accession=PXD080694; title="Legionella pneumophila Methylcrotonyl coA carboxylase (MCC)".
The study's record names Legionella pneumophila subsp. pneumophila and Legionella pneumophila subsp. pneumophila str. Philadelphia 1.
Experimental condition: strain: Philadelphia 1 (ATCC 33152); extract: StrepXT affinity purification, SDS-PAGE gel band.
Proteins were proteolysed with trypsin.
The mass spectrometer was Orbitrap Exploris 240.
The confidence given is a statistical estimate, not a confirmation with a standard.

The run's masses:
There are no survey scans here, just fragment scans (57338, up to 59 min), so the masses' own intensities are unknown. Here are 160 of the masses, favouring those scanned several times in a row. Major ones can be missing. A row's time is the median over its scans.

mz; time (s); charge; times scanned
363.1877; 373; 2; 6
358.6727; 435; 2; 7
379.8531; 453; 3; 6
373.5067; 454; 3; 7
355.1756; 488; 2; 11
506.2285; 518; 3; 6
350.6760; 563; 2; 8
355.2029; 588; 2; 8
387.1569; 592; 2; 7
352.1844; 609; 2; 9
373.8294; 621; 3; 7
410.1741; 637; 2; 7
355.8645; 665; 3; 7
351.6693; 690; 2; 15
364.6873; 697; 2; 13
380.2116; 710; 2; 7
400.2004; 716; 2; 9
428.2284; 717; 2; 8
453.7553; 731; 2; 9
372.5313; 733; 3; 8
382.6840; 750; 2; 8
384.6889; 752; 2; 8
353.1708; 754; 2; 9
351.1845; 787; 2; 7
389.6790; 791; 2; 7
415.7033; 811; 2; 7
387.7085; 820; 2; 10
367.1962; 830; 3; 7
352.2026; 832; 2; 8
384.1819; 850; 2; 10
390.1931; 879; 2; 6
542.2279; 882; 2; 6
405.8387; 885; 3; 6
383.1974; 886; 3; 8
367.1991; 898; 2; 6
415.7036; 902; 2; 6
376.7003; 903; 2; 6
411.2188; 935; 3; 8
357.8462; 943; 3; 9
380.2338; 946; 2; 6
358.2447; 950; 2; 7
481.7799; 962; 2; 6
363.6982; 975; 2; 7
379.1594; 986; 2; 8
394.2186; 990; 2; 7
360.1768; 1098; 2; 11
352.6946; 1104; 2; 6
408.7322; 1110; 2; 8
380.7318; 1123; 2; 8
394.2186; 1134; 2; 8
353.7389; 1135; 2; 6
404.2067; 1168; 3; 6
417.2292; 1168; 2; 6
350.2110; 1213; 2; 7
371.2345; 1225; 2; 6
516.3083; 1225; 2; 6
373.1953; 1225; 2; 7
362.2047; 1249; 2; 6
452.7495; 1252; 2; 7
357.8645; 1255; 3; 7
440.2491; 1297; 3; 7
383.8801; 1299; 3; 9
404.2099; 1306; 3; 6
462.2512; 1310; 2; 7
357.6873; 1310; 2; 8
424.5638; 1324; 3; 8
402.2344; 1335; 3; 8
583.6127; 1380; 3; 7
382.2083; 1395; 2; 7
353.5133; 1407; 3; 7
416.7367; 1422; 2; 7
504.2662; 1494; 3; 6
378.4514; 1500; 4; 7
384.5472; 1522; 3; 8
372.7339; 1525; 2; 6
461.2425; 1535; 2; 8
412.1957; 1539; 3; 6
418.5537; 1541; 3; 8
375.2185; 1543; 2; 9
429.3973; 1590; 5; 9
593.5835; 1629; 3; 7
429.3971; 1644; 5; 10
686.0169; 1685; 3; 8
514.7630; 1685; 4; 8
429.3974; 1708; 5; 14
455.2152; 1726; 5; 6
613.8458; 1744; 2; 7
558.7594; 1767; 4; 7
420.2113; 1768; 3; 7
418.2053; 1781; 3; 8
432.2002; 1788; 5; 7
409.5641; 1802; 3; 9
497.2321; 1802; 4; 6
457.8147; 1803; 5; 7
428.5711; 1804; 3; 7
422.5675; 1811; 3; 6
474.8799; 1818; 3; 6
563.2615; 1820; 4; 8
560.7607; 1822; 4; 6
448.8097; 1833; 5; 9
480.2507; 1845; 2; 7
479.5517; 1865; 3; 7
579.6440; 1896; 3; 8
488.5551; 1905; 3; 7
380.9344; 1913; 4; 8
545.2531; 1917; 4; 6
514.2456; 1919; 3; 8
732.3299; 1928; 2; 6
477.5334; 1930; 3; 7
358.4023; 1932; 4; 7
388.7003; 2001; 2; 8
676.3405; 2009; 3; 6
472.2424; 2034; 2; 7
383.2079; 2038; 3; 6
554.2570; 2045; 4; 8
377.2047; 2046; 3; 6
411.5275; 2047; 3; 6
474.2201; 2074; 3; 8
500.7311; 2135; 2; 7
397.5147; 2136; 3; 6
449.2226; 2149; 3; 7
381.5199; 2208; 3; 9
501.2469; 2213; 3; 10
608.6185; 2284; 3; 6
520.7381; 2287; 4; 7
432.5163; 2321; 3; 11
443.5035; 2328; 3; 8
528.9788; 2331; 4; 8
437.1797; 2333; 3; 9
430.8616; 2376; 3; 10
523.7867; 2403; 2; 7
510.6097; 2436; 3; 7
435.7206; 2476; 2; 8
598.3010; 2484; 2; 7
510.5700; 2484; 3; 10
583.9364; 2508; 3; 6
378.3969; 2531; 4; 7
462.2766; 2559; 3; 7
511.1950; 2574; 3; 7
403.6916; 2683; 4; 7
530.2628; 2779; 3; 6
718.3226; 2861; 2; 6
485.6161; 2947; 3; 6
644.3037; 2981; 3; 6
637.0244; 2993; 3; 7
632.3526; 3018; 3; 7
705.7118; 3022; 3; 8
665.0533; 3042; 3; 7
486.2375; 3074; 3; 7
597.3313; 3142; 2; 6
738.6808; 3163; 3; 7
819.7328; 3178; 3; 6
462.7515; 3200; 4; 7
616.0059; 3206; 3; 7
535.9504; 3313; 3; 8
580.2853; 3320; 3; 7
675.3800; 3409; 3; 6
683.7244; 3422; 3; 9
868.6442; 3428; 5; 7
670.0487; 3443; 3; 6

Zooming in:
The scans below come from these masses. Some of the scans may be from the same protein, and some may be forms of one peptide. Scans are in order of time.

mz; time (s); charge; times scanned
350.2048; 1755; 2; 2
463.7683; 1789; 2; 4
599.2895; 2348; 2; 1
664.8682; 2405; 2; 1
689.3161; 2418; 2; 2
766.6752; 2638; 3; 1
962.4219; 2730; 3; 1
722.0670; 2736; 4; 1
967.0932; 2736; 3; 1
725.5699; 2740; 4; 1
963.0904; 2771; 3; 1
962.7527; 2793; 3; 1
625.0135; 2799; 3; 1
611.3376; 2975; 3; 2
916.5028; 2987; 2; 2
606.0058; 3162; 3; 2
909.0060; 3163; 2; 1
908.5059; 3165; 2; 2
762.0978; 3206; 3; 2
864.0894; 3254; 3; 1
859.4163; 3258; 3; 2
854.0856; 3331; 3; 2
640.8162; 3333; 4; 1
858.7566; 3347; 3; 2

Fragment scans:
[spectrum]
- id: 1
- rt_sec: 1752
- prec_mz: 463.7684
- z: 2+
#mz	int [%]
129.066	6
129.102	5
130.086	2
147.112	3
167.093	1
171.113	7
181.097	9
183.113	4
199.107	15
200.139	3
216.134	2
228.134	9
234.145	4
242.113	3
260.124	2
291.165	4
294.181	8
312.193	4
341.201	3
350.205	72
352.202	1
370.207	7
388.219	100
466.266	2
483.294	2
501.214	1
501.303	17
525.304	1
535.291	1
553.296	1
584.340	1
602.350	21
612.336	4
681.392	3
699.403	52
Assignment: AGVPTIPGSK [very high]
Source protein: Biotin carboxylase (lpg2664, Q5ZS55)
Peaks accounted for: 129.066 (b2); 129.102 (y1-H2O); 130.086 (y1-NH3); 147.112 (y1); 171.113 (int PT-CO); 181.097 (int PT-H2O); 199.107 (int PT); 200.139 (a3); 216.134 (y2-H2O); 228.134 (b3); 234.145 (y2); 242.113 (int PGS); 291.165 (y3); 294.181 (int PTI-H2O); 312.193 (int PTI); 341.201 (y7-H2O^2); 350.205 (y7^2); 370.207 (y4-H2O); 388.219 (y4); 466.266 (int PTIPG); 483.294 (y5-H2O); 501.303 (y5); 553.296 (int PTIPGS); 584.340 (y6-H2O); 602.350 (y6); 681.392 (y7-H2O); 699.403 (y7)

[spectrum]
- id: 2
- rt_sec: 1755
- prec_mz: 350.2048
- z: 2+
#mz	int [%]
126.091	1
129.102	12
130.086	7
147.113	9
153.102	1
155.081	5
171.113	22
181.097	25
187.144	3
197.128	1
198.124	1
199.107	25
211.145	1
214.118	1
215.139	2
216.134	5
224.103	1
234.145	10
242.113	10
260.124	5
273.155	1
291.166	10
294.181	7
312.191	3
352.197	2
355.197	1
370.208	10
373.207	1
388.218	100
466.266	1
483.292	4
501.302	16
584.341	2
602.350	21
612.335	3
Relative to scan 1, this peptide measures about 227.13 Da lighter. Recurring here: that scan's y1, y2, y3, y4, y5 and y6.
Assignment: PTIPGSK [very high]
Source protein: Biotin carboxylase (lpg2664, Q5ZS55)
Peaks accounted for: 129.102 (y1-H2O); 130.086 (y1-NH3); 147.113 (y1); 155.081 (int PG); 171.113 (a2); 181.097 (b2-H2O); 187.144 (int TI-CO); 197.128 (int TI-H2O); 199.107 (b2); 211.145 (int IP); 215.139 (int TI); 216.134 (y2-H2O); 224.103 (int PGS-H2O); 234.145 (y2); 242.113 (int PGS); 273.155 (y3-H2O); 291.166 (y3); 294.181 (b3-H2O); 312.191 (b3); 355.197 (int IPGS); 370.208 (y4-H2O); 388.218 (y4); 466.266 (b5); 483.292 (y5-H2O); 501.302 (y5); 584.341 (y6-H2O); 602.350 (y6)

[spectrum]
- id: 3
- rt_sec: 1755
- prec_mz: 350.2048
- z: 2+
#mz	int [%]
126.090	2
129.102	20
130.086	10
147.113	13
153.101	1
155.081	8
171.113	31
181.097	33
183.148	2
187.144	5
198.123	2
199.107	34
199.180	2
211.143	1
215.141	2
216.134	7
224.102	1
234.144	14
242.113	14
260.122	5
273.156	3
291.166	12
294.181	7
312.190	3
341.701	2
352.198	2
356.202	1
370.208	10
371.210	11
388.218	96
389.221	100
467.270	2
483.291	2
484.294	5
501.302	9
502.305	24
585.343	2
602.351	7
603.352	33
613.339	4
The same precursor as scan 2 and at about the same time. Shared peaks include scan 2's b2, b3, y1, y2, y3, y4, y5 and y6.
Assignment: PTIPGSK [very high]
Source protein: Biotin carboxylase (lpg2664, Q5ZS55)
Peaks accounted for: 129.102 (y1-H2O); 130.086 (y1-NH3); 147.113 (y1); 155.081 (int PG); 171.113 (a2); 181.097 (b2-H2O); 183.148 (int IP-CO); 187.144 (int TI-CO); 199.107 (b2); 211.143 (int IP); 215.141 (int TI); 216.134 (y2-H2O); 224.102 (int PGS-H2O); 234.144 (y2); 242.113 (int PGS); 273.156 (y3-H2O); 291.166 (y3); 294.181 (b3-H2O); 312.190 (b3); 370.208 (y4-H2O); 388.218 (y4); 483.291 (y5-H2O); 501.302 (y5); 602.351 (y6)

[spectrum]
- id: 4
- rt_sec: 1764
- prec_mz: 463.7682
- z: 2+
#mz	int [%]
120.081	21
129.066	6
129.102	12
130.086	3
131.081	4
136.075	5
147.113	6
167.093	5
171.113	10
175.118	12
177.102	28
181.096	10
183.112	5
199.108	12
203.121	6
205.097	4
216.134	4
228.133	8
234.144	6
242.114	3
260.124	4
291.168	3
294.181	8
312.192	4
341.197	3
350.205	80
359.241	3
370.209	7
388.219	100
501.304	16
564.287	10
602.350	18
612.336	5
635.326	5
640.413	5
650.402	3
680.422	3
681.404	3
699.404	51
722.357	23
The same precursor as scan 1 and at about the same time. The peaks in common include scan 1's y1, y2, y3, y4, y5, y6, y7 and y7^2.
Assignment: AGVPTIPGSK [very high]
Source protein: Biotin carboxylase (lpg2664, Q5ZS55)
Peaks accounted for: 129.066 (b2); 129.102 (y1-H2O); 130.086 (y1-NH3); 147.113 (y1); 171.113 (int PT-CO); 181.096 (int PT-H2O); 199.108 (int PT); 216.134 (y2-H2O); 228.133 (b3); 234.144 (y2); 242.114 (int PGS); 291.168 (y3); 294.181 (int PTI-H2O); 312.192 (int PTI); 341.197 (y7-H2O^2); 350.205 (y7^2); 370.209 (y4-H2O); 388.219 (y4); 501.304 (y5); 602.350 (y6); 699.404 (y7)

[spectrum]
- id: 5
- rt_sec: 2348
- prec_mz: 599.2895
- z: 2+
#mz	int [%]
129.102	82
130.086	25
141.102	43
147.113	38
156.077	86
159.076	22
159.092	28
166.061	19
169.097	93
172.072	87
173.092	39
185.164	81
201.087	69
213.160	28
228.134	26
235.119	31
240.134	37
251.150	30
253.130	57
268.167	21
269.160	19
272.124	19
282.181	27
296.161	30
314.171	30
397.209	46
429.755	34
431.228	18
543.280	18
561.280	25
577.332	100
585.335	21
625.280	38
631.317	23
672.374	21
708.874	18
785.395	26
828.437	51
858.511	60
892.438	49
Assignment: GNLETIDDALH [very low]
Source protein: Biotin carboxylase (lpg2664, Q5ZS55), if the peptide is right
Peaks accounted for: 156.077 (y1); 172.072 (b2); 251.150 (y2-H2O); 269.160 (y2)

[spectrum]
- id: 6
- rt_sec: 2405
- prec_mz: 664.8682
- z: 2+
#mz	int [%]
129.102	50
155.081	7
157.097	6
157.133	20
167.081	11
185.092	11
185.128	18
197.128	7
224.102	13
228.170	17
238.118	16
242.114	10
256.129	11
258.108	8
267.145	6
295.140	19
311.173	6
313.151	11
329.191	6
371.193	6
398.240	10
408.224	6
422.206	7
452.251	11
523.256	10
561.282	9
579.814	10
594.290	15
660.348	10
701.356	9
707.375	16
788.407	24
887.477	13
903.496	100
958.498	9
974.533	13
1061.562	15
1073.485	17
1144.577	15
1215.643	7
Assignment: IGPSAPVIATMGSK [very high]
Source protein: Biotin carboxylase (lpg2664, Q5ZS55)
Peaks accounted for: 129.102 (y1-H2O); 224.102 (int GPS-H2O); 238.118 (int PSA-H2O); 242.114 (int GPS); 256.129 (int PSA); 313.151 (int GPSA); 408.224 (b5-H2O); 422.206 (y4); 452.251 (y9^2); 523.256 (y5); 579.814 (y12^2); 594.290 (y6); 707.375 (y7); 903.496 (y9); 974.533 (y10); 1061.562 (y11); 1215.643 (y13)

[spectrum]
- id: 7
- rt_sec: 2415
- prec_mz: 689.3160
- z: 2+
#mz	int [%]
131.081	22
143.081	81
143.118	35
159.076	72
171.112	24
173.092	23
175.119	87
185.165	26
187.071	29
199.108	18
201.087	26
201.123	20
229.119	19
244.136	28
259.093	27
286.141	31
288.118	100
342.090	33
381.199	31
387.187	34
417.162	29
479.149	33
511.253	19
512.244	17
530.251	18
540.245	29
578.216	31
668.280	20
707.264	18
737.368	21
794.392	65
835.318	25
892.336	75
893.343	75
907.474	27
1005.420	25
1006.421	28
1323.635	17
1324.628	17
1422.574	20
Assignment: VAGC[Carbamidomethyl]EAIHPGYGF [low]
Source protein: Biotin carboxylase (lpg2664, Q5ZS55), if the peptide is right
Peaks accounted for: 143.118 (a2); 171.112 (b2); 540.245 (y5)

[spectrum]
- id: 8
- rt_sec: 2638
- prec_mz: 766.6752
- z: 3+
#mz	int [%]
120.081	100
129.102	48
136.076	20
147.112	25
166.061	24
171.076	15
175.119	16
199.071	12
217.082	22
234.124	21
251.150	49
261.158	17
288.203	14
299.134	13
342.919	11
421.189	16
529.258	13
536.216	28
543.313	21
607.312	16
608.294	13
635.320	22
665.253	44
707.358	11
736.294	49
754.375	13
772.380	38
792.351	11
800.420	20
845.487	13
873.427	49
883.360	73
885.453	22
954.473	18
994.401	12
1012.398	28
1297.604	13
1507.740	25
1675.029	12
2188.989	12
Assignment: IHPGYGFLSENAEFAEDC[Carbamidomethyl]NK [very high]
Source protein: Biotin carboxylase (lpg2664, Q5ZS55)
Peaks accounted for: 120.081 (immonium F); 129.102 (y1-H2O); 136.076 (immonium Y); 147.112 (y1); 199.071 (int SE-H2O); 217.082 (int SE); 251.150 (b2); 261.158 (y2); 421.189 (y3); 536.216 (y4); 608.294 (b11^2); 635.320 (int PGYGFL); 665.253 (y5); 736.294 (y6); 754.375 (b7-H2O); 772.380 (b7); 883.360 (y7); 885.453 (b8); 954.473 (b9-H2O); 994.401 (y8-H2O); 1012.398 (y8)

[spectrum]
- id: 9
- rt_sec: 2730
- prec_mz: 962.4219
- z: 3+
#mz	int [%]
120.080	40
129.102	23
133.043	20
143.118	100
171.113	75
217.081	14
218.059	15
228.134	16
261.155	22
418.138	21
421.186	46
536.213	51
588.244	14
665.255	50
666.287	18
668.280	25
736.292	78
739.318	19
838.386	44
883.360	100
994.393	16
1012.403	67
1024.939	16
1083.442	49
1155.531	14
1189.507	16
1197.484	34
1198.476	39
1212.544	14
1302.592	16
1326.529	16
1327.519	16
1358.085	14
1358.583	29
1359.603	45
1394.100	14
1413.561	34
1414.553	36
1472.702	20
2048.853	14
Against scan 8, the neutral mass is about 587.24 Da heavier. Recurring here: that scan's y2, y3, y4, y5, y6, y7 and y8. Moved by the same mass: that scan's b2 to 838.386 (b8 here), b7 to 1359.603 (b13 here), b8 to 1472.702 (b14 here).
Assignment: VAGC[Carbamidomethyl]EAIHPGYGFLSENAEFAEDC[Carbamidomethyl]NK [very high]
Source protein: Biotin carboxylase (lpg2664, Q5ZS55)
Peaks accounted for: 120.080 (immonium F); 129.102 (y1-H2O); 133.043 (immonium C(cam)); 143.118 (a2); 171.113 (b2); 217.081 (int SE); 218.059 (int GC[Carbamidomethyl]); 228.134 (b3); 261.155 (y2); 418.138 (int AGC[Carbamidomethyl]E); 421.186 (y3); 536.213 (y4); 588.244 (b6); 665.255 (y5); 736.292 (y6); 838.386 (b8); 883.360 (y7); 994.393 (y8-H2O); 1012.403 (y8); 1083.442 (y9); 1155.531 (b11); 1197.484 (y10); 1212.544 (b12); 1326.529 (y11); 1358.085 (y24^2); 1358.583 (y24^2 13C); 1359.603 (b13); 1413.561 (y12); 1414.553 (y12 13C); 1472.702 (b14)

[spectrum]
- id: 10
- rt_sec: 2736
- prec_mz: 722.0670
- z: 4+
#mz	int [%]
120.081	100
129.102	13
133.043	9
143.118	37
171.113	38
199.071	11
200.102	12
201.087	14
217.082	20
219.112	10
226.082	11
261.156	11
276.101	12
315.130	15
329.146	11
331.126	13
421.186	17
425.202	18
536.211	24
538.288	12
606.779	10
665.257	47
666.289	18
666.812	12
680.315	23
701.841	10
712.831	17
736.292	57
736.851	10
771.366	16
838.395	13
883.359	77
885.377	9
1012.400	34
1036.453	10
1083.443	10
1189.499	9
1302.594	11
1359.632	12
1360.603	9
The same neutral mass as scan 9, at another charge and at about the same time. Shared peaks include that scan's y2, y3, y4, y5, y6, y7, y8 and y9.
Assignment: VAGC[Carbamidomethyl]EAIHPGYGFLSENAEFAEDC[Carbamidomethyl]NK [very high]
Source protein: Biotin carboxylase (lpg2664, Q5ZS55)
Peaks accounted for: 120.081 (immonium F); 129.102 (y1-H2O); 133.043 (immonium C(cam)); 143.118 (a2); 171.113 (b2); 199.071 (int SE-H2O); 201.087 (int EA); 217.082 (int SE); 219.112 (int FA); 261.156 (y2); 315.130 (int ENA); 331.126 (int SEN); 421.186 (y3); 536.211 (y4); 606.779 (b12^2); 665.257 (y5); 680.315 (b13^2); 736.292 (y6); 736.851 (b14^2); 771.366 (b15-H2O^2); 838.395 (b8); 883.359 (y7); 1012.400 (y8); 1083.443 (y9); 1359.632 (b13)

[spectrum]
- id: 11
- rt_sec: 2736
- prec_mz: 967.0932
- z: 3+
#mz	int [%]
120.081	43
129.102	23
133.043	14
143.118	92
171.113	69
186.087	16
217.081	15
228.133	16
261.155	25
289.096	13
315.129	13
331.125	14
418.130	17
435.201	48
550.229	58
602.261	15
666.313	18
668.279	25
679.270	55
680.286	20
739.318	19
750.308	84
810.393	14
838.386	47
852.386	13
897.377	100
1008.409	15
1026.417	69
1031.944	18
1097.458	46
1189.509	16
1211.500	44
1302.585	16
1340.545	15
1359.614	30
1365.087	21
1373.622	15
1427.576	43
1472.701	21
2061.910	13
Against scan 9, the neutral mass is about 14.01 Da heavier. Shared peaks include scan 9's b2, b3, b8, b13, b14 and y2. Moved by the same mass: that scan's y3 to 435.201, y4 to 550.229, y5 to 679.270, y6 to 750.308, y7 to 897.377.
Assignment: VAGC[Carbamidomethyl]EAIHPGYGFLSENAEFAEDC[Propionamide]NK [high]
Source protein: Biotin carboxylase (lpg2664, Q5ZS55)
Peaks accounted for: 120.081 (immonium F); 129.102 (y1-H2O); 133.043 (immonium C(cam)); 143.118 (a2); 171.113 (b2); 186.087 (int NA); 217.081 (int SE); 228.133 (b3); 261.155 (y2); 289.096 (int C[Propionamide]N); 315.129 (int ENA); 331.125 (int SEN); 435.201 (y3); 550.229 (y4); 679.270 (y5); 750.308 (y6); 810.393 (a8); 838.386 (b8); 897.377 (y7); 1008.409 (y8-H2O); 1026.417 (y8); 1097.458 (y9); 1211.500 (y10); 1340.545 (y11); 1359.614 (b13); 1365.087 (y24^2); 1427.576 (y12); 1472.701 (b14)

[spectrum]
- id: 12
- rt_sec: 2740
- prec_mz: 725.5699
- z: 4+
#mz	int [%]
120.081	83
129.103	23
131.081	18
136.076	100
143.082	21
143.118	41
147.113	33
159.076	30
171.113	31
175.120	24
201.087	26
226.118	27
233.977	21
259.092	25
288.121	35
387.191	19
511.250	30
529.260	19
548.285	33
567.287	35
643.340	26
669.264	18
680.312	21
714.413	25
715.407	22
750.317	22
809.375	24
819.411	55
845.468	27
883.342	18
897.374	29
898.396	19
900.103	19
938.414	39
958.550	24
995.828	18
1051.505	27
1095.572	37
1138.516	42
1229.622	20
Assignment: unknown

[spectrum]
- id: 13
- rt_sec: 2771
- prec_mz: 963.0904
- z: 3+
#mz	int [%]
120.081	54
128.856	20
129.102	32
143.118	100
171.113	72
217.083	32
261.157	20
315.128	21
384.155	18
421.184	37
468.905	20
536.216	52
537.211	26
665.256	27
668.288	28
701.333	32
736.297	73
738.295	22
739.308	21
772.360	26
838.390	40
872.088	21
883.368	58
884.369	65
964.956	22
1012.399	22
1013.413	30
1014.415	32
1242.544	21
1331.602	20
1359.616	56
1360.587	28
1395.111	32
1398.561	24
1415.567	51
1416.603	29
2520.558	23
Assignment: VAGC[Carbamidomethyl]EAIHPGYGFLSENAEFAEDC[Carbamidomethyl]NK selected as M+2 [high]
Source protein: Biotin carboxylase (lpg2664, Q5ZS55)
Peaks accounted for: 120.081 (immonium F); 129.102 (y1-H2O); 143.118 (a2); 171.113 (b2); 217.083 (int SE); 261.157 (y2); 315.128 (int ENA); 421.184 (y3); 536.216 (y4); 665.256 (y5); 701.333 (b7); 736.297 (y6); 838.390 (b8); 883.368 (y7); 884.369 (y7 13C); 1012.399 (y8); 1359.616 (b13)

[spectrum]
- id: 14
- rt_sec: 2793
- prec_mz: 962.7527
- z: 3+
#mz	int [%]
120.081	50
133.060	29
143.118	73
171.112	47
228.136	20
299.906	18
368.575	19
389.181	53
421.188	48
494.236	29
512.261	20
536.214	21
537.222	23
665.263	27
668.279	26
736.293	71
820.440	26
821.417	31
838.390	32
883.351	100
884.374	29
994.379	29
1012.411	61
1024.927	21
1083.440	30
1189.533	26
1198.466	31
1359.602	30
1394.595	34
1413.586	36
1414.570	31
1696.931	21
Against scan 9, this peptide measures about 0.99 Da heavier. Shared peaks include scan 9's b13, y3, y4, y5, y6, y7, y8 and y9. Shifted by that mass: that scan's y10 to 1198.466, y12 to 1414.570.
Assignment: VAGC[Carbamidomethyl]EAIHPGYGFLSEN[Deamidated]AEFAEDC[Carbamidomethyl]NK [high]
Source protein: Biotin carboxylase (lpg2664, Q5ZS55)
Peaks accounted for: 120.081 (immonium F); 143.118 (a2); 171.112 (b2); 228.136 (b3); 421.188 (y3); 536.214 (y4); 665.263 (y5); 736.293 (y6); 838.390 (b8); 883.351 (y7); 994.379 (y8-H2O); 1012.411 (y8); 1024.927 (y18^2); 1083.440 (y9); 1198.466 (y10); 1359.602 (b13); 1414.570 (y12)

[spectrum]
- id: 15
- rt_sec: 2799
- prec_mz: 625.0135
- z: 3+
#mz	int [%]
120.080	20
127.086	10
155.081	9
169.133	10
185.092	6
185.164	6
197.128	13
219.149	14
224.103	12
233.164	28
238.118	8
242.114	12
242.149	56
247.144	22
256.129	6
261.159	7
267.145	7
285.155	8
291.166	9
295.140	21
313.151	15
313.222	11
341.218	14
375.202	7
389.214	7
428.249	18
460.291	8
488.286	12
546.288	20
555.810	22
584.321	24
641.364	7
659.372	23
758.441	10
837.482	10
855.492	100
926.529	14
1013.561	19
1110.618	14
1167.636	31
Assignment: no peptide assigned

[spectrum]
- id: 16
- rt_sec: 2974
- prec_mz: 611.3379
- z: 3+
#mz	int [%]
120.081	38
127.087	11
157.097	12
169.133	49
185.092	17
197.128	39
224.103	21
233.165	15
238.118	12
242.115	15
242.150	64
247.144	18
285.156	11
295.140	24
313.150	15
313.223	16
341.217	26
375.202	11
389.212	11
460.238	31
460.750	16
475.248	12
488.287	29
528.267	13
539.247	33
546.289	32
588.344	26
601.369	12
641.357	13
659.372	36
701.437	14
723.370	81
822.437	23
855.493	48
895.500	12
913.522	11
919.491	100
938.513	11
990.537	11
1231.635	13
Assignment: AGIVFIGPSAPVIATM[Oxidation]GSK [very high]
Source protein: Biotin carboxylase (lpg2664, Q5ZS55)
Peaks accounted for: 120.081 (immonium F); 157.097 (int PS-CO); 169.133 (int PV-CO); 185.092 (int PS); 197.128 (int PV); 224.103 (int GPS-H2O); 242.115 (int GPS); 242.150 (b3); 247.144 (int VF); 313.150 (int GPSA); 313.223 (a4); 341.217 (b4); 475.248 (y5-CH4SO); 488.287 (b5); 539.247 (y5); 546.289 (y6-CH4SO); 601.369 (b6); 659.372 (y7-CH4SO); 723.370 (y7); 822.437 (y8); 855.493 (y9-CH4SO); 895.500 (b10-H2O); 913.522 (b10); 919.491 (y9); 990.537 (y10); 1231.635 (y13)

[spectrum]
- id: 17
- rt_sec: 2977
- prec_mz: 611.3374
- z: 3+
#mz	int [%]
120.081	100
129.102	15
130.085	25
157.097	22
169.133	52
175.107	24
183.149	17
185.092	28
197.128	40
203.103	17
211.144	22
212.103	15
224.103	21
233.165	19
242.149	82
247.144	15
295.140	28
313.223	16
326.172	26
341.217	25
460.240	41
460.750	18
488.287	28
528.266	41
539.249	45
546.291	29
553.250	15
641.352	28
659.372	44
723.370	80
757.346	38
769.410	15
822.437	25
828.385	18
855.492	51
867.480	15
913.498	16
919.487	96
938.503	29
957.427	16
The same precursor as scan 16 and at about the same time. Recurring here: scan 16's b3, b4, b5, y5, y7, y8 and y9.
Assignment: AGIVFIGPSAPVIATM[Oxidation]GSK [high]
Source protein: Biotin carboxylase (lpg2664, Q5ZS55)
Peaks accounted for: 120.081 (immonium F); 129.102 (y1-H2O); 130.085 (y1-NH3); 157.097 (int PS-CO); 169.133 (int PV-CO); 185.092 (int PS); 197.128 (int PV); 242.149 (b3); 247.144 (int VF); 313.223 (a4); 341.217 (b4); 488.287 (b5); 539.249 (y5); 546.291 (y6-CH4SO); 659.372 (y7-CH4SO); 723.370 (y7); 822.437 (y8); 855.492 (y9-CH4SO); 913.498 (b10); 919.487 (y9)

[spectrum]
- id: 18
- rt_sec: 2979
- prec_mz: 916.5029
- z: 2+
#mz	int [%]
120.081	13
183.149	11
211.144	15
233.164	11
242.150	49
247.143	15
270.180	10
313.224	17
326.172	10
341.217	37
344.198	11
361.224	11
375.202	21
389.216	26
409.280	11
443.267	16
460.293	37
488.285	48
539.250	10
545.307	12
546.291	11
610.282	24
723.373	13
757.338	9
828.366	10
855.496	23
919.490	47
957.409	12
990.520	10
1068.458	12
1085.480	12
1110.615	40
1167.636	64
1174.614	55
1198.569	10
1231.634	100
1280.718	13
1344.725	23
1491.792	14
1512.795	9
Same neutral mass as scan 16, at another charge and at about the same time. The peaks in common include scan 16's b3, b4, b5, y5, y7, y9, y10 and y13.
Assignment: AGIVFIGPSAPVIATM[Oxidation]GSK [very high]
Source protein: Biotin carboxylase (lpg2664, Q5ZS55)
Peaks accounted for: 120.081 (immonium F); 242.150 (b3); 247.143 (int VF); 270.180 (int GIV); 313.224 (a4); 341.217 (b4); 460.293 (a5); 488.285 (b5); 539.250 (y5); 546.291 (y6-CH4SO); 610.282 (y6); 723.373 (y7); 855.496 (y9-CH4SO); 919.490 (y9); 990.520 (y10); 1110.615 (y12-CH4SO); 1167.636 (y13-CH4SO); 1174.614 (y12); 1231.634 (y13); 1280.718 (y14-CH4SO); 1344.725 (y14); 1491.792 (y15)

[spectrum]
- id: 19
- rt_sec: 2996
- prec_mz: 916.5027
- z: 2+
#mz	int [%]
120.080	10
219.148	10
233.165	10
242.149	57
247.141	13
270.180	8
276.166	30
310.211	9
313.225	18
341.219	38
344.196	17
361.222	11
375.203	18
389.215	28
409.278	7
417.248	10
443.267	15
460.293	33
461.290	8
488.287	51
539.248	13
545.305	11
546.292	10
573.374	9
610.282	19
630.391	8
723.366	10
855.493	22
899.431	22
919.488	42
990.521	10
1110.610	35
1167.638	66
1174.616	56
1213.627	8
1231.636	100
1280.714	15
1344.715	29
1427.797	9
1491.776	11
Same precursor as scan 18 and at about the same time. Shared peaks include that scan's y6, y7, y9, y10, y12, y13, y14 and y15.
Assignment: AGIVFIGPSAPVIATM[Oxidation]GSK [very high]
Source protein: Biotin carboxylase (lpg2664, Q5ZS55)
Peaks accounted for: 120.080 (immonium F); 219.148 (int VF-CO); 242.149 (b3); 247.141 (int VF); 270.180 (int GIV); 310.211 (int PVI); 313.225 (a4); 341.219 (b4); 417.248 (int GIVF); 460.293 (a5); 488.287 (b5); 539.248 (y5); 610.282 (y6); 723.366 (y7); 855.493 (y9-CH4SO); 919.488 (y9); 990.521 (y10); 1110.610 (y12-CH4SO); 1167.638 (y13-CH4SO); 1174.616 (y12); 1213.627 (y13-H2O); 1231.636 (y13); 1280.714 (y14-CH4SO); 1344.715 (y14); 1491.776 (y15)

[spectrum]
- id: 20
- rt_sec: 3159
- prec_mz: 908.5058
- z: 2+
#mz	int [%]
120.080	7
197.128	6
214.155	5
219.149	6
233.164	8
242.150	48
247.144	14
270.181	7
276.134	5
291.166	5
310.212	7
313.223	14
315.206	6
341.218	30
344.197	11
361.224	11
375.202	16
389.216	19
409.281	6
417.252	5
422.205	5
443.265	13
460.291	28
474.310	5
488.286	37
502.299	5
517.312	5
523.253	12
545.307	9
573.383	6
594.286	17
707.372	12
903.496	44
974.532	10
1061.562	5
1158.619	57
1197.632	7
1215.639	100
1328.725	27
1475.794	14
Relative to scan 17, the neutral mass is about 15.99 Da lighter. Recurring here: that scan's b3, b4 and b5. Shifted by that mass: that scan's y5 to 523.253, y7 to 707.372, y9 to 903.496.
Assignment: AGIVFIGPSAPVIATMGSK [very high]
Source protein: Biotin carboxylase (lpg2664, Q5ZS55)
Peaks accounted for: 120.080 (immonium F); 197.128 (int PV); 214.155 (a3); 219.149 (int VF-CO); 242.150 (b3); 247.144 (int VF); 270.181 (int GIV); 291.166 (y3); 310.212 (int PVI); 313.223 (a4); 341.218 (b4); 417.252 (int GIVF); 422.205 (y4); 460.291 (a5); 488.286 (b5); 523.253 (y5); 594.286 (y6); 707.372 (y7); 903.496 (y9); 974.532 (y10); 1061.562 (y11); 1158.619 (y12); 1197.632 (y13-H2O); 1215.639 (y13); 1328.725 (y14); 1475.794 (y15)

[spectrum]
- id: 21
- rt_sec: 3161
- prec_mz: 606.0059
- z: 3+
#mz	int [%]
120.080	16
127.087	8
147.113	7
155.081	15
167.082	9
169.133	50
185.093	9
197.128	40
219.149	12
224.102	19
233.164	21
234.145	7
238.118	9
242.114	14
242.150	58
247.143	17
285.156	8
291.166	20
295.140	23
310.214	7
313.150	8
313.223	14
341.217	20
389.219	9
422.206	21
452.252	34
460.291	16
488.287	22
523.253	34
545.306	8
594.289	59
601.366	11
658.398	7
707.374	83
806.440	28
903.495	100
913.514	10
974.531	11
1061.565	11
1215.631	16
The same neutral mass as scan 20, in a different charge state and at about the same time. Recurring here: that scan's y4, y5, y6, y7, y9, y10, y11 and y13.
Assignment: AGIVFIGPSAPVIATMGSK [very high]
Source protein: Biotin carboxylase (lpg2664, Q5ZS55)
Peaks accounted for: 120.080 (immonium F); 127.087 (int GP-CO); 147.113 (y1); 155.081 (int GP); 167.082 (int PS-H2O); 169.133 (int PV-CO); 185.093 (int PS); 197.128 (int PV); 219.149 (int VF-CO); 224.102 (int GPS-H2O); 234.145 (y2); 242.114 (int GPS); 242.150 (b3); 247.143 (int VF); 291.166 (y3); 310.214 (int PVI); 313.150 (int GPSA); 313.223 (a4); 341.217 (b4); 422.206 (y4); 452.252 (y9^2); 460.291 (a5); 488.287 (b5); 523.253 (y5); 594.289 (y6); 601.366 (b6); 658.398 (b7); 707.374 (y7); 806.440 (y8); 903.495 (y9); 913.514 (b10); 974.531 (y10); 1061.565 (y11); 1215.631 (y13)

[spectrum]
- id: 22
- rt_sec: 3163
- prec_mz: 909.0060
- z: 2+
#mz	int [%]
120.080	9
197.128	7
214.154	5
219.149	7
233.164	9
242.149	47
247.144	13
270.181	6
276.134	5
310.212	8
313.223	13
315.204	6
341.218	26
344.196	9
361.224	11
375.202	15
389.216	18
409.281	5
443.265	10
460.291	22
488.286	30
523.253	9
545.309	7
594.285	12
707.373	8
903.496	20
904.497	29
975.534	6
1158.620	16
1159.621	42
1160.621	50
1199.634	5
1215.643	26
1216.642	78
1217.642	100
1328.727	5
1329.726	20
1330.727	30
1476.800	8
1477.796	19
Assignment: AGIVFIGPSAPVIATMGSK selected as M+1 [very high]
Source protein: Biotin carboxylase (lpg2664, Q5ZS55)
Peaks accounted for: 120.080 (immonium F); 214.154 (a3); 242.149 (b3); 270.181 (int GIV); 310.212 (int PVI); 313.223 (a4); 341.218 (b4); 460.291 (a5); 488.286 (b5); 523.253 (y5); 594.285 (y6); 707.373 (y7); 903.496 (y9); 904.497 (y9 13C); 1158.620 (y12); 1159.621 (y12 13C); 1160.621 (y12 13C2); 1215.643 (y13); 1216.642 (y13 13C); 1217.642 (y13 13C2); 1328.727 (y14); 1329.726 (y14 13C); 1330.727 (y14 13C2)

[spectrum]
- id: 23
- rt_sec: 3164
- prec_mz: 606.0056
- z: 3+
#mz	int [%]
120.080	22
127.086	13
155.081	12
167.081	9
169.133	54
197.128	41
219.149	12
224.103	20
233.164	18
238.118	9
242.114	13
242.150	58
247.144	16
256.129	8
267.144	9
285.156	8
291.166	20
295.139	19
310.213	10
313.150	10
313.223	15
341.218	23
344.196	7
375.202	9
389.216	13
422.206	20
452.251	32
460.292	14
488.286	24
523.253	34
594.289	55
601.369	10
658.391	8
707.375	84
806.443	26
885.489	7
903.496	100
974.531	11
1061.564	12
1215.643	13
Same precursor as scan 21 and at about the same time. Recurring here: that scan's y6, y7, y8, y9, y9^2, y10, y11 and y13.
Assignment: AGIVFIGPSAPVIATMGSK [very high]
Source protein: Biotin carboxylase (lpg2664, Q5ZS55)
Peaks accounted for: 120.080 (immonium F); 127.086 (int GP-CO); 155.081 (int GP); 169.133 (int PV-CO); 197.128 (int PV); 219.149 (int VF-CO); 224.103 (int GPS-H2O); 238.118 (int PSA-H2O); 242.114 (int GPS); 242.150 (b3); 247.144 (int VF); 256.129 (int PSA); 291.166 (y3); 310.213 (int PVI); 313.150 (int GPSA); 313.223 (a4); 341.218 (b4); 422.206 (y4); 452.251 (y9^2); 460.292 (a5); 488.286 (b5); 523.253 (y5); 594.289 (y6); 601.369 (b6); 658.391 (b7); 707.375 (y7); 806.443 (y8); 885.489 (y9-H2O); 903.496 (y9); 974.531 (y10); 1061.564 (y11); 1215.643 (y13)

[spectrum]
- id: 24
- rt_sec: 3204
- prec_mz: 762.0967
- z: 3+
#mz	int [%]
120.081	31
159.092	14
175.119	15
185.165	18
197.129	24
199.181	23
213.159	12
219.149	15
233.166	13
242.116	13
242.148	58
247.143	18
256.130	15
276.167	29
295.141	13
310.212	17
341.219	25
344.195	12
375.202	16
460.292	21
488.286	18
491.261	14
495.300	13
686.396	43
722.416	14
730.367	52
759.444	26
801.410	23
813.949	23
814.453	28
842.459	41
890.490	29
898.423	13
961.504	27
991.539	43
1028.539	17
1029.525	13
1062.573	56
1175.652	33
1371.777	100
Compared with scan 20, this peptide measures about 468.27 Da heavier. Recurring here: scan 20's b3, b4 and b5. Shifted by that mass: that scan's y3 to 759.444 (y7 here), y4 to 890.490 (y8 here), y5 to 991.539 (y9 here), y6 to 1062.573 (y10 here), y7 to 1175.652 (y11 here).
Assignment: AGIVFIGPSAPVIATMGSK[Carbamidomethyl]IAAR [moderate]
Source protein: Biotin carboxylase (lpg2664, Q5ZS55), if the peptide is right
Peaks accounted for: 120.081 (immonium F); 175.119 (y1); 185.165 (int IV-CO); 197.129 (int PV); 213.159 (int IV); 219.149 (int VF-CO); 242.148 (b3); 247.143 (int VF); 256.130 (int PSA); 310.212 (int PVI); 341.219 (b4); 460.292 (a5); 488.286 (b5); 686.396 (y13^2); 759.444 (y7); 813.949 (y16^2); 814.453 (y16^2 13C); 842.459 (y17^2); 890.490 (y8); 991.539 (y9); 1062.573 (y10); 1175.652 (y11); 1371.777 (y13)

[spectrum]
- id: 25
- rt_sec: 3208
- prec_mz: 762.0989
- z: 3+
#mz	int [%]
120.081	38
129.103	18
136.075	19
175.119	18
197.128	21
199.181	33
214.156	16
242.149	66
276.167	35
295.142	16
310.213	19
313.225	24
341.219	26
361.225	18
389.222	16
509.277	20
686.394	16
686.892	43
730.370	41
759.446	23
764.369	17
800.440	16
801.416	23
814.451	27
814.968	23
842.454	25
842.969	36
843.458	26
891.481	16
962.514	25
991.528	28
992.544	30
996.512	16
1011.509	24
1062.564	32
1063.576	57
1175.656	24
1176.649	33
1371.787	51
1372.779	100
Assignment: AGIVFIGPSAPVIATMGSK[Carbamidomethyl]IAAR [very low]
Source protein: Biotin carboxylase (lpg2664, Q5ZS55), if the peptide is right
Peaks accounted for: 120.081 (immonium F); 175.119 (y1); 214.156 (a3); 242.149 (b3); 310.213 (int PVI); 313.225 (a4); 341.219 (b4); 686.394 (y13^2); 759.446 (y7); 842.454 (y17^2); 991.528 (y9); 992.544 (b11-H2O); 1062.564 (y10); 1175.656 (y11); 1371.787 (y13)

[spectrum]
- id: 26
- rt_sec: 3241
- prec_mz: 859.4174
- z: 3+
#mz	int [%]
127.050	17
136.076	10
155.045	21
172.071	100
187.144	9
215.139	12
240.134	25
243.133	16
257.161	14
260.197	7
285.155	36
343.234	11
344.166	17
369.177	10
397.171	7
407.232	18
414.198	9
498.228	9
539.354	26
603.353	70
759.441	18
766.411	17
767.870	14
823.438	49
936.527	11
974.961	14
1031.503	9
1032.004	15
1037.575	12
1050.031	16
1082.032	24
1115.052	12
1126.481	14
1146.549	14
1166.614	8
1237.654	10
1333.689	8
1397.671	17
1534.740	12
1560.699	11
Assignment: GNLETIDDALHC[Carbamidomethyl]AETLGYPVM[Oxidation]LK [very high]
Source protein: Biotin carboxylase (lpg2664, Q5ZS55)
Peaks accounted for: 136.076 (immonium Y); 155.045 (b2-NH3); 172.071 (b2); 187.144 (int TI-CO); 215.139 (int TI); 243.133 (int LE); 257.161 (a3); 260.197 (y2); 285.155 (b3); 343.234 (y3-CH4SO); 344.166 (int PVM[Oxidation]); 397.171 (b4-NH3); 407.232 (y3); 414.198 (b4); 539.354 (y5-CH4SO); 603.353 (y5); 759.441 (y7-CH4SO); 766.411 (y6); 767.870 (y13^2); 823.438 (y7); 936.527 (y8); 974.961 (y17^2); 1031.503 (y18^2); 1032.004 (y18^2 13C); 1037.575 (y9); 1050.031 (y19-CH4SO^2); 1082.032 (y19^2); 1146.549 (y20^2); 1166.614 (y10); 1237.654 (y11); 1333.689 (y12-CH4SO); 1397.671 (y12); 1534.740 (y13)

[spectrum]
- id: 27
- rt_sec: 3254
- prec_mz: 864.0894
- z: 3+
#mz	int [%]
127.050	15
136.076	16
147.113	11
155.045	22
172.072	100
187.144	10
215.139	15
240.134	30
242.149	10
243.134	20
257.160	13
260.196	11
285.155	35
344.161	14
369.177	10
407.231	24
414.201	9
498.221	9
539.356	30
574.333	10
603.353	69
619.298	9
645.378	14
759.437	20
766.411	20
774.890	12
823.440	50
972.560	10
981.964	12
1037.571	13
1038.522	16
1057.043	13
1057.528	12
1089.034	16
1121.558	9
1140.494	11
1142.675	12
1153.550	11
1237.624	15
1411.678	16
Against scan 26, this peptide measures about 14.02 Da heavier. The peaks in common include that scan's b3, b4, y2, y3, y5, y6, y7 and y9. Shifted by that mass, divided by the ion's charge: that scan's y12 to 1411.678, y13^2 to 774.890, y17^2 to 981.964, y18^2 to 1038.522, y19^2 to 1089.034.
Assignment: GNLETIDDALHC[Propionamide]AETLGYPVM[Oxidation]LK [moderate]
Source protein: Biotin carboxylase (lpg2664, Q5ZS55), if the peptide is right
Peaks accounted for: 136.076 (immonium Y); 147.113 (y1); 155.045 (b2-NH3); 172.072 (b2); 187.144 (int TI-CO); 215.139 (int TI); 243.134 (int LE); 257.160 (a3); 260.196 (y2); 285.155 (b3); 344.161 (int PVM[Oxidation]); 407.231 (y3); 414.201 (b4); 498.221 (b5-NH3); 539.356 (y5-CH4SO); 603.353 (y5); 759.437 (y7-CH4SO); 766.411 (y6); 774.890 (y13^2); 823.440 (y7); 981.964 (y17^2); 1037.571 (y9); 1038.522 (y18^2); 1089.034 (y19^2); 1121.558 (y20-CH4SO^2); 1153.550 (y20^2); 1411.678 (y12)

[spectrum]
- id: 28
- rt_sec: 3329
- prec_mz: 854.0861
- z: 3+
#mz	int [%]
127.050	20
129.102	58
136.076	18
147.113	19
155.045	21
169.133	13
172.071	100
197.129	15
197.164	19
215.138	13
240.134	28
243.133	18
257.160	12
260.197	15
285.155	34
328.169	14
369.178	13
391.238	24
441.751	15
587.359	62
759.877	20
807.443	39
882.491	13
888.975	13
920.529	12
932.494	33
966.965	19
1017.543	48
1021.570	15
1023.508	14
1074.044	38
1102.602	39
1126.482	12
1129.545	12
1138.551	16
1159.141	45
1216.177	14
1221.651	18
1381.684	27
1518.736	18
Compared with scan 26, the neutral mass is about 15.99 Da lighter. The peaks in common include scan 26's b2, b3 and y2. Shifted by that mass: scan 26's y3 to 391.238, y5 to 587.359, y7 to 807.443, y8 to 920.529, y9 to 1021.570.
Assignment: GNLETIDDALHC[Carbamidomethyl]AETLGYPVMLK [very high]
Source protein: Biotin carboxylase (lpg2664, Q5ZS55)
Peaks accounted for: 129.102 (y1-H2O); 136.076 (immonium Y); 147.113 (y1); 155.045 (b2-NH3); 169.133 (int PV-CO); 172.071 (b2); 197.129 (int PV); 215.138 (int TI); 243.133 (int LE); 257.160 (a3); 260.197 (y2); 285.155 (b3); 328.169 (int PVM); 391.238 (y3); 587.359 (y5); 759.877 (y13^2); 807.443 (y7); 920.529 (y8); 966.965 (y17^2); 1021.570 (y9); 1023.508 (y18^2); 1129.545 (y20-H2O^2); 1138.551 (y20^2); 1221.651 (y11); 1381.684 (y12); 1518.736 (y13)

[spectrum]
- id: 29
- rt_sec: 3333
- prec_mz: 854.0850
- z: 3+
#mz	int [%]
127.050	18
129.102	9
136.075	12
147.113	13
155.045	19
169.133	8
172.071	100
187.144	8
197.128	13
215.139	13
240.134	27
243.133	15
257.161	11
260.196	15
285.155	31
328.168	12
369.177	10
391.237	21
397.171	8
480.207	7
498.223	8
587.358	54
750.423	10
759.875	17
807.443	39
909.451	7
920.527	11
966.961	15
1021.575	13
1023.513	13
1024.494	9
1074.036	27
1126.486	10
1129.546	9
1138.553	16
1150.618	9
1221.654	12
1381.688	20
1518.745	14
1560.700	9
Same precursor as scan 28 and at about the same time. Shared peaks include that scan's y9, y11, y12, y13, y13^2, y17^2, y18^2 and y20^2.
Assignment: GNLETIDDALHC[Carbamidomethyl]AETLGYPVMLK [very high]
Source protein: Biotin carboxylase (lpg2664, Q5ZS55)
Peaks accounted for: 129.102 (y1-H2O); 136.075 (immonium Y); 147.113 (y1); 155.045 (b2-NH3); 169.133 (int PV-CO); 172.071 (b2); 187.144 (int TI-CO); 197.128 (int PV); 215.139 (int TI); 243.133 (int LE); 257.161 (a3); 260.196 (y2); 285.155 (b3); 328.168 (int PVM); 391.237 (y3); 397.171 (b4-NH3); 498.223 (b5-NH3); 587.358 (y5); 750.423 (y6); 759.875 (y13^2); 807.443 (y7); 909.451 (y16^2); 920.527 (y8); 966.961 (y17^2); 1021.575 (y9); 1023.513 (y18^2); 1024.494 (b10-H2O); 1074.036 (y19^2); 1129.546 (y20-H2O^2); 1138.553 (y20^2); 1150.618 (y10); 1221.654 (y11); 1381.688 (y12); 1518.745 (y13)

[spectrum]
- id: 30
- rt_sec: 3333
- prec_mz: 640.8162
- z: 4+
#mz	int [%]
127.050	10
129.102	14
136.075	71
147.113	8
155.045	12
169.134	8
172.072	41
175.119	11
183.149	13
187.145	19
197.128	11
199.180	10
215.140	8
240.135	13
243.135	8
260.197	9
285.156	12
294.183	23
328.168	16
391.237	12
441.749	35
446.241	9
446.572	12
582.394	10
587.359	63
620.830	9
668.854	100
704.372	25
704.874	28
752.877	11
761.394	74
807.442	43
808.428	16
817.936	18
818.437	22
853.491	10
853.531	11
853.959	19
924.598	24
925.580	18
The same neutral mass as scan 28, in a different charge state and at about the same time. Recurring here: that scan's b2, b3, y1, y2, y3, y5 and y7.
Assignment: GNLETIDDALHC[Carbamidomethyl]AETLGYPVMLK [high]
Source protein: Biotin carboxylase (lpg2664, Q5ZS55)
Peaks accounted for: 129.102 (y1-H2O); 136.075 (immonium Y); 147.113 (y1); 155.045 (b2-NH3); 172.072 (b2); 260.197 (y2); 285.156 (b3); 294.183 (y5^2); 328.168 (int PVM); 391.237 (y3); 587.359 (y5); 807.442 (y7)

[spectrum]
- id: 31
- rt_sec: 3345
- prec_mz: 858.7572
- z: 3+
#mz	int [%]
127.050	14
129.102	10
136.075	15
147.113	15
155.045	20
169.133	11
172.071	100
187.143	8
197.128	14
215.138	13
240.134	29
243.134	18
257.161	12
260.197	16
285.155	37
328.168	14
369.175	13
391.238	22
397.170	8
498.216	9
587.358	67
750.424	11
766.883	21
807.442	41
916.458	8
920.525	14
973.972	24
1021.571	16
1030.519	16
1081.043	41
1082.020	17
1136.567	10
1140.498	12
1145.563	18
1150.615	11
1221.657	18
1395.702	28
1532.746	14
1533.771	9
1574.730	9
Compared with scan 28, this peptide measures about 14.01 Da heavier. The peaks in common include scan 28's y1, y2, y3, y5, y7, y8, y9 and y11. Shifted by that mass, divided by the ion's charge: that scan's y12 to 1395.702, y13 to 1532.746, y13^2 to 766.883, y17^2 to 973.972, y18^2 to 1030.519.
Assignment: GNLETIDDALHC[Propionamide]AETLGYPVMLK [high]
Source protein: Biotin carboxylase (lpg2664, Q5ZS55)
Peaks accounted for: 129.102 (y1-H2O); 136.075 (immonium Y); 147.113 (y1); 155.045 (b2-NH3); 169.133 (int PV-CO); 172.071 (b2); 187.143 (int TI-CO); 197.128 (int PV); 215.138 (int TI); 243.134 (int LE); 257.161 (a3); 260.197 (y2); 285.155 (b3); 328.168 (int PVM); 391.238 (y3); 397.170 (b4-NH3); 498.216 (b5-NH3); 587.358 (y5); 750.424 (y6); 766.883 (y13^2); 807.442 (y7); 916.458 (y16^2); 920.525 (y8); 973.972 (y17^2); 1021.571 (y9); 1030.519 (y18^2); 1081.043 (y19^2); 1136.567 (y20-H2O^2); 1145.563 (y20^2); 1150.615 (y10); 1221.657 (y11); 1395.702 (y12); 1532.746 (y13)

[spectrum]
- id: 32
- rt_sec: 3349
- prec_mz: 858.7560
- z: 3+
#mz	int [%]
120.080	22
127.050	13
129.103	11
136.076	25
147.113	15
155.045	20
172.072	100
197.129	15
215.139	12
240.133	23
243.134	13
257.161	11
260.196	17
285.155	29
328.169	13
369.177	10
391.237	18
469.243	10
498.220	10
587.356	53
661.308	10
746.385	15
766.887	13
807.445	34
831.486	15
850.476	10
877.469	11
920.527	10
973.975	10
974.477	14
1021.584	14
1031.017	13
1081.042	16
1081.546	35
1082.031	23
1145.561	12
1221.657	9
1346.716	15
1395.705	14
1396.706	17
Same precursor as scan 31 and at about the same time. Shared peaks include that scan's y8, y9, y11, y12, y13^2, y17^2, y19^2 and y20^2.
Assignment: GNLETIDDALHC[Propionamide]AETLGYPVMLK [moderate]
Source protein: Biotin carboxylase (lpg2664, Q5ZS55), if the peptide is right
Peaks accounted for: 129.103 (y1-H2O); 136.076 (immonium Y); 147.113 (y1); 155.045 (b2-NH3); 172.072 (b2); 197.129 (int PV); 215.139 (int TI); 243.134 (int LE); 257.161 (a3); 260.196 (y2); 285.155 (b3); 328.169 (int PVM); 391.237 (y3); 498.220 (b5-NH3); 587.356 (y5); 766.887 (y13^2); 807.445 (y7); 920.527 (y8); 973.975 (y17^2); 974.477 (y17^2 13C); 1021.584 (y9); 1081.042 (y19^2); 1081.546 (y19^2 13C); 1145.561 (y20^2); 1221.657 (y11); 1395.705 (y12); 1396.706 (y12 13C)

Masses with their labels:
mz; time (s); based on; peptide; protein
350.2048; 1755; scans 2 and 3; PTIPGSK; Biotin carboxylase (Q5ZS55)
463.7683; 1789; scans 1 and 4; AGVPTIPGSK; Biotin carboxylase (Q5ZS55)
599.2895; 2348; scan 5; GNLETIDDALH (only a guess); Biotin carboxylase (Q5ZS55), if the peptide is right
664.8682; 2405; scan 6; IGPSAPVIATMGSK; Biotin carboxylase (Q5ZS55)
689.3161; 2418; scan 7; VAGC[Carbamidomethyl]EAIHPGYGF (uncertain); Biotin carboxylase (Q5ZS55), if the peptide is right
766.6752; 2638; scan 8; IHPGYGFLSENAEFAEDC[Carbamidomethyl]NK; Biotin carboxylase (Q5ZS55)
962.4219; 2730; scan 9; VAGC[Carbamidomethyl]EAIHPGYGFLSENAEFAEDC[Carbamidomethyl]NK; Biotin carboxylase (Q5ZS55)
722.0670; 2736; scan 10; VAGC[Carbamidomethyl]EAIHPGYGFLSENAEFAEDC[Carbamidomethyl]NK; Biotin carboxylase (Q5ZS55)
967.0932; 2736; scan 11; VAGC[Carbamidomethyl]EAIHPGYGFLSENAEFAEDC[Propionamide]NK; Biotin carboxylase (Q5ZS55)
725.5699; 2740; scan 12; unassigned; -
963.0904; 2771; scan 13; VAGC[Carbamidomethyl]EAIHPGYGFLSENAEFAEDC[Carbamidomethyl]NK selected as M+2; Biotin carboxylase (Q5ZS55)
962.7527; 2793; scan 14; VAGC[Carbamidomethyl]EAIHPGYGFLSEN[Deamidated]AEFAEDC[Carbamidomethyl]NK; Biotin carboxylase (Q5ZS55)
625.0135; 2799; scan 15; unassigned; -
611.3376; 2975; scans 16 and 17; AGIVFIGPSAPVIATM[Oxidation]GSK; Biotin carboxylase (Q5ZS55)
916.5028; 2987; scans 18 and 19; AGIVFIGPSAPVIATM[Oxidation]GSK; Biotin carboxylase (Q5ZS55)
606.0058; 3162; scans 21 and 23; AGIVFIGPSAPVIATMGSK; Biotin carboxylase (Q5ZS55)
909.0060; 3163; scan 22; AGIVFIGPSAPVIATMGSK selected as M+1; Biotin carboxylase (Q5ZS55)
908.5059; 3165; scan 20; AGIVFIGPSAPVIATMGSK; Biotin carboxylase (Q5ZS55)
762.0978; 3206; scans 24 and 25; AGIVFIGPSAPVIATMGSK[Carbamidomethyl]IAAR (uncertain); Biotin carboxylase (Q5ZS55), if the peptide is right
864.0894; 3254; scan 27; GNLETIDDALHC[Propionamide]AETLGYPVM[Oxidation]LK (uncertain); Biotin carboxylase (Q5ZS55), if the peptide is right
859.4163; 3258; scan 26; GNLETIDDALHC[Carbamidomethyl]AETLGYPVM[Oxidation]LK; Biotin carboxylase (Q5ZS55)
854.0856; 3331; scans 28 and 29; GNLETIDDALHC[Carbamidomethyl]AETLGYPVMLK; Biotin carboxylase (Q5ZS55)
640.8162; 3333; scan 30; GNLETIDDALHC[Carbamidomethyl]AETLGYPVMLK; Biotin carboxylase (Q5ZS55)
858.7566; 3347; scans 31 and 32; GNLETIDDALHC[Propionamide]AETLGYPVMLK; Biotin carboxylase (Q5ZS55)

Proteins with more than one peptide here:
- Scans 1, 2, 3, 4, 6, 8, 9, 10, 11, 13, 14, 16, 17, 18, 19, 20, 21, 22, 23, 26, 28, 29, 30 and 31: 7 peptides of Biotin carboxylase (lpg2664, Q5ZS55). These scans cover residues 71-115 and 125-157 of its 471 residues. Scans 5, 7, 24, 25, 27 and 32 may belong here too.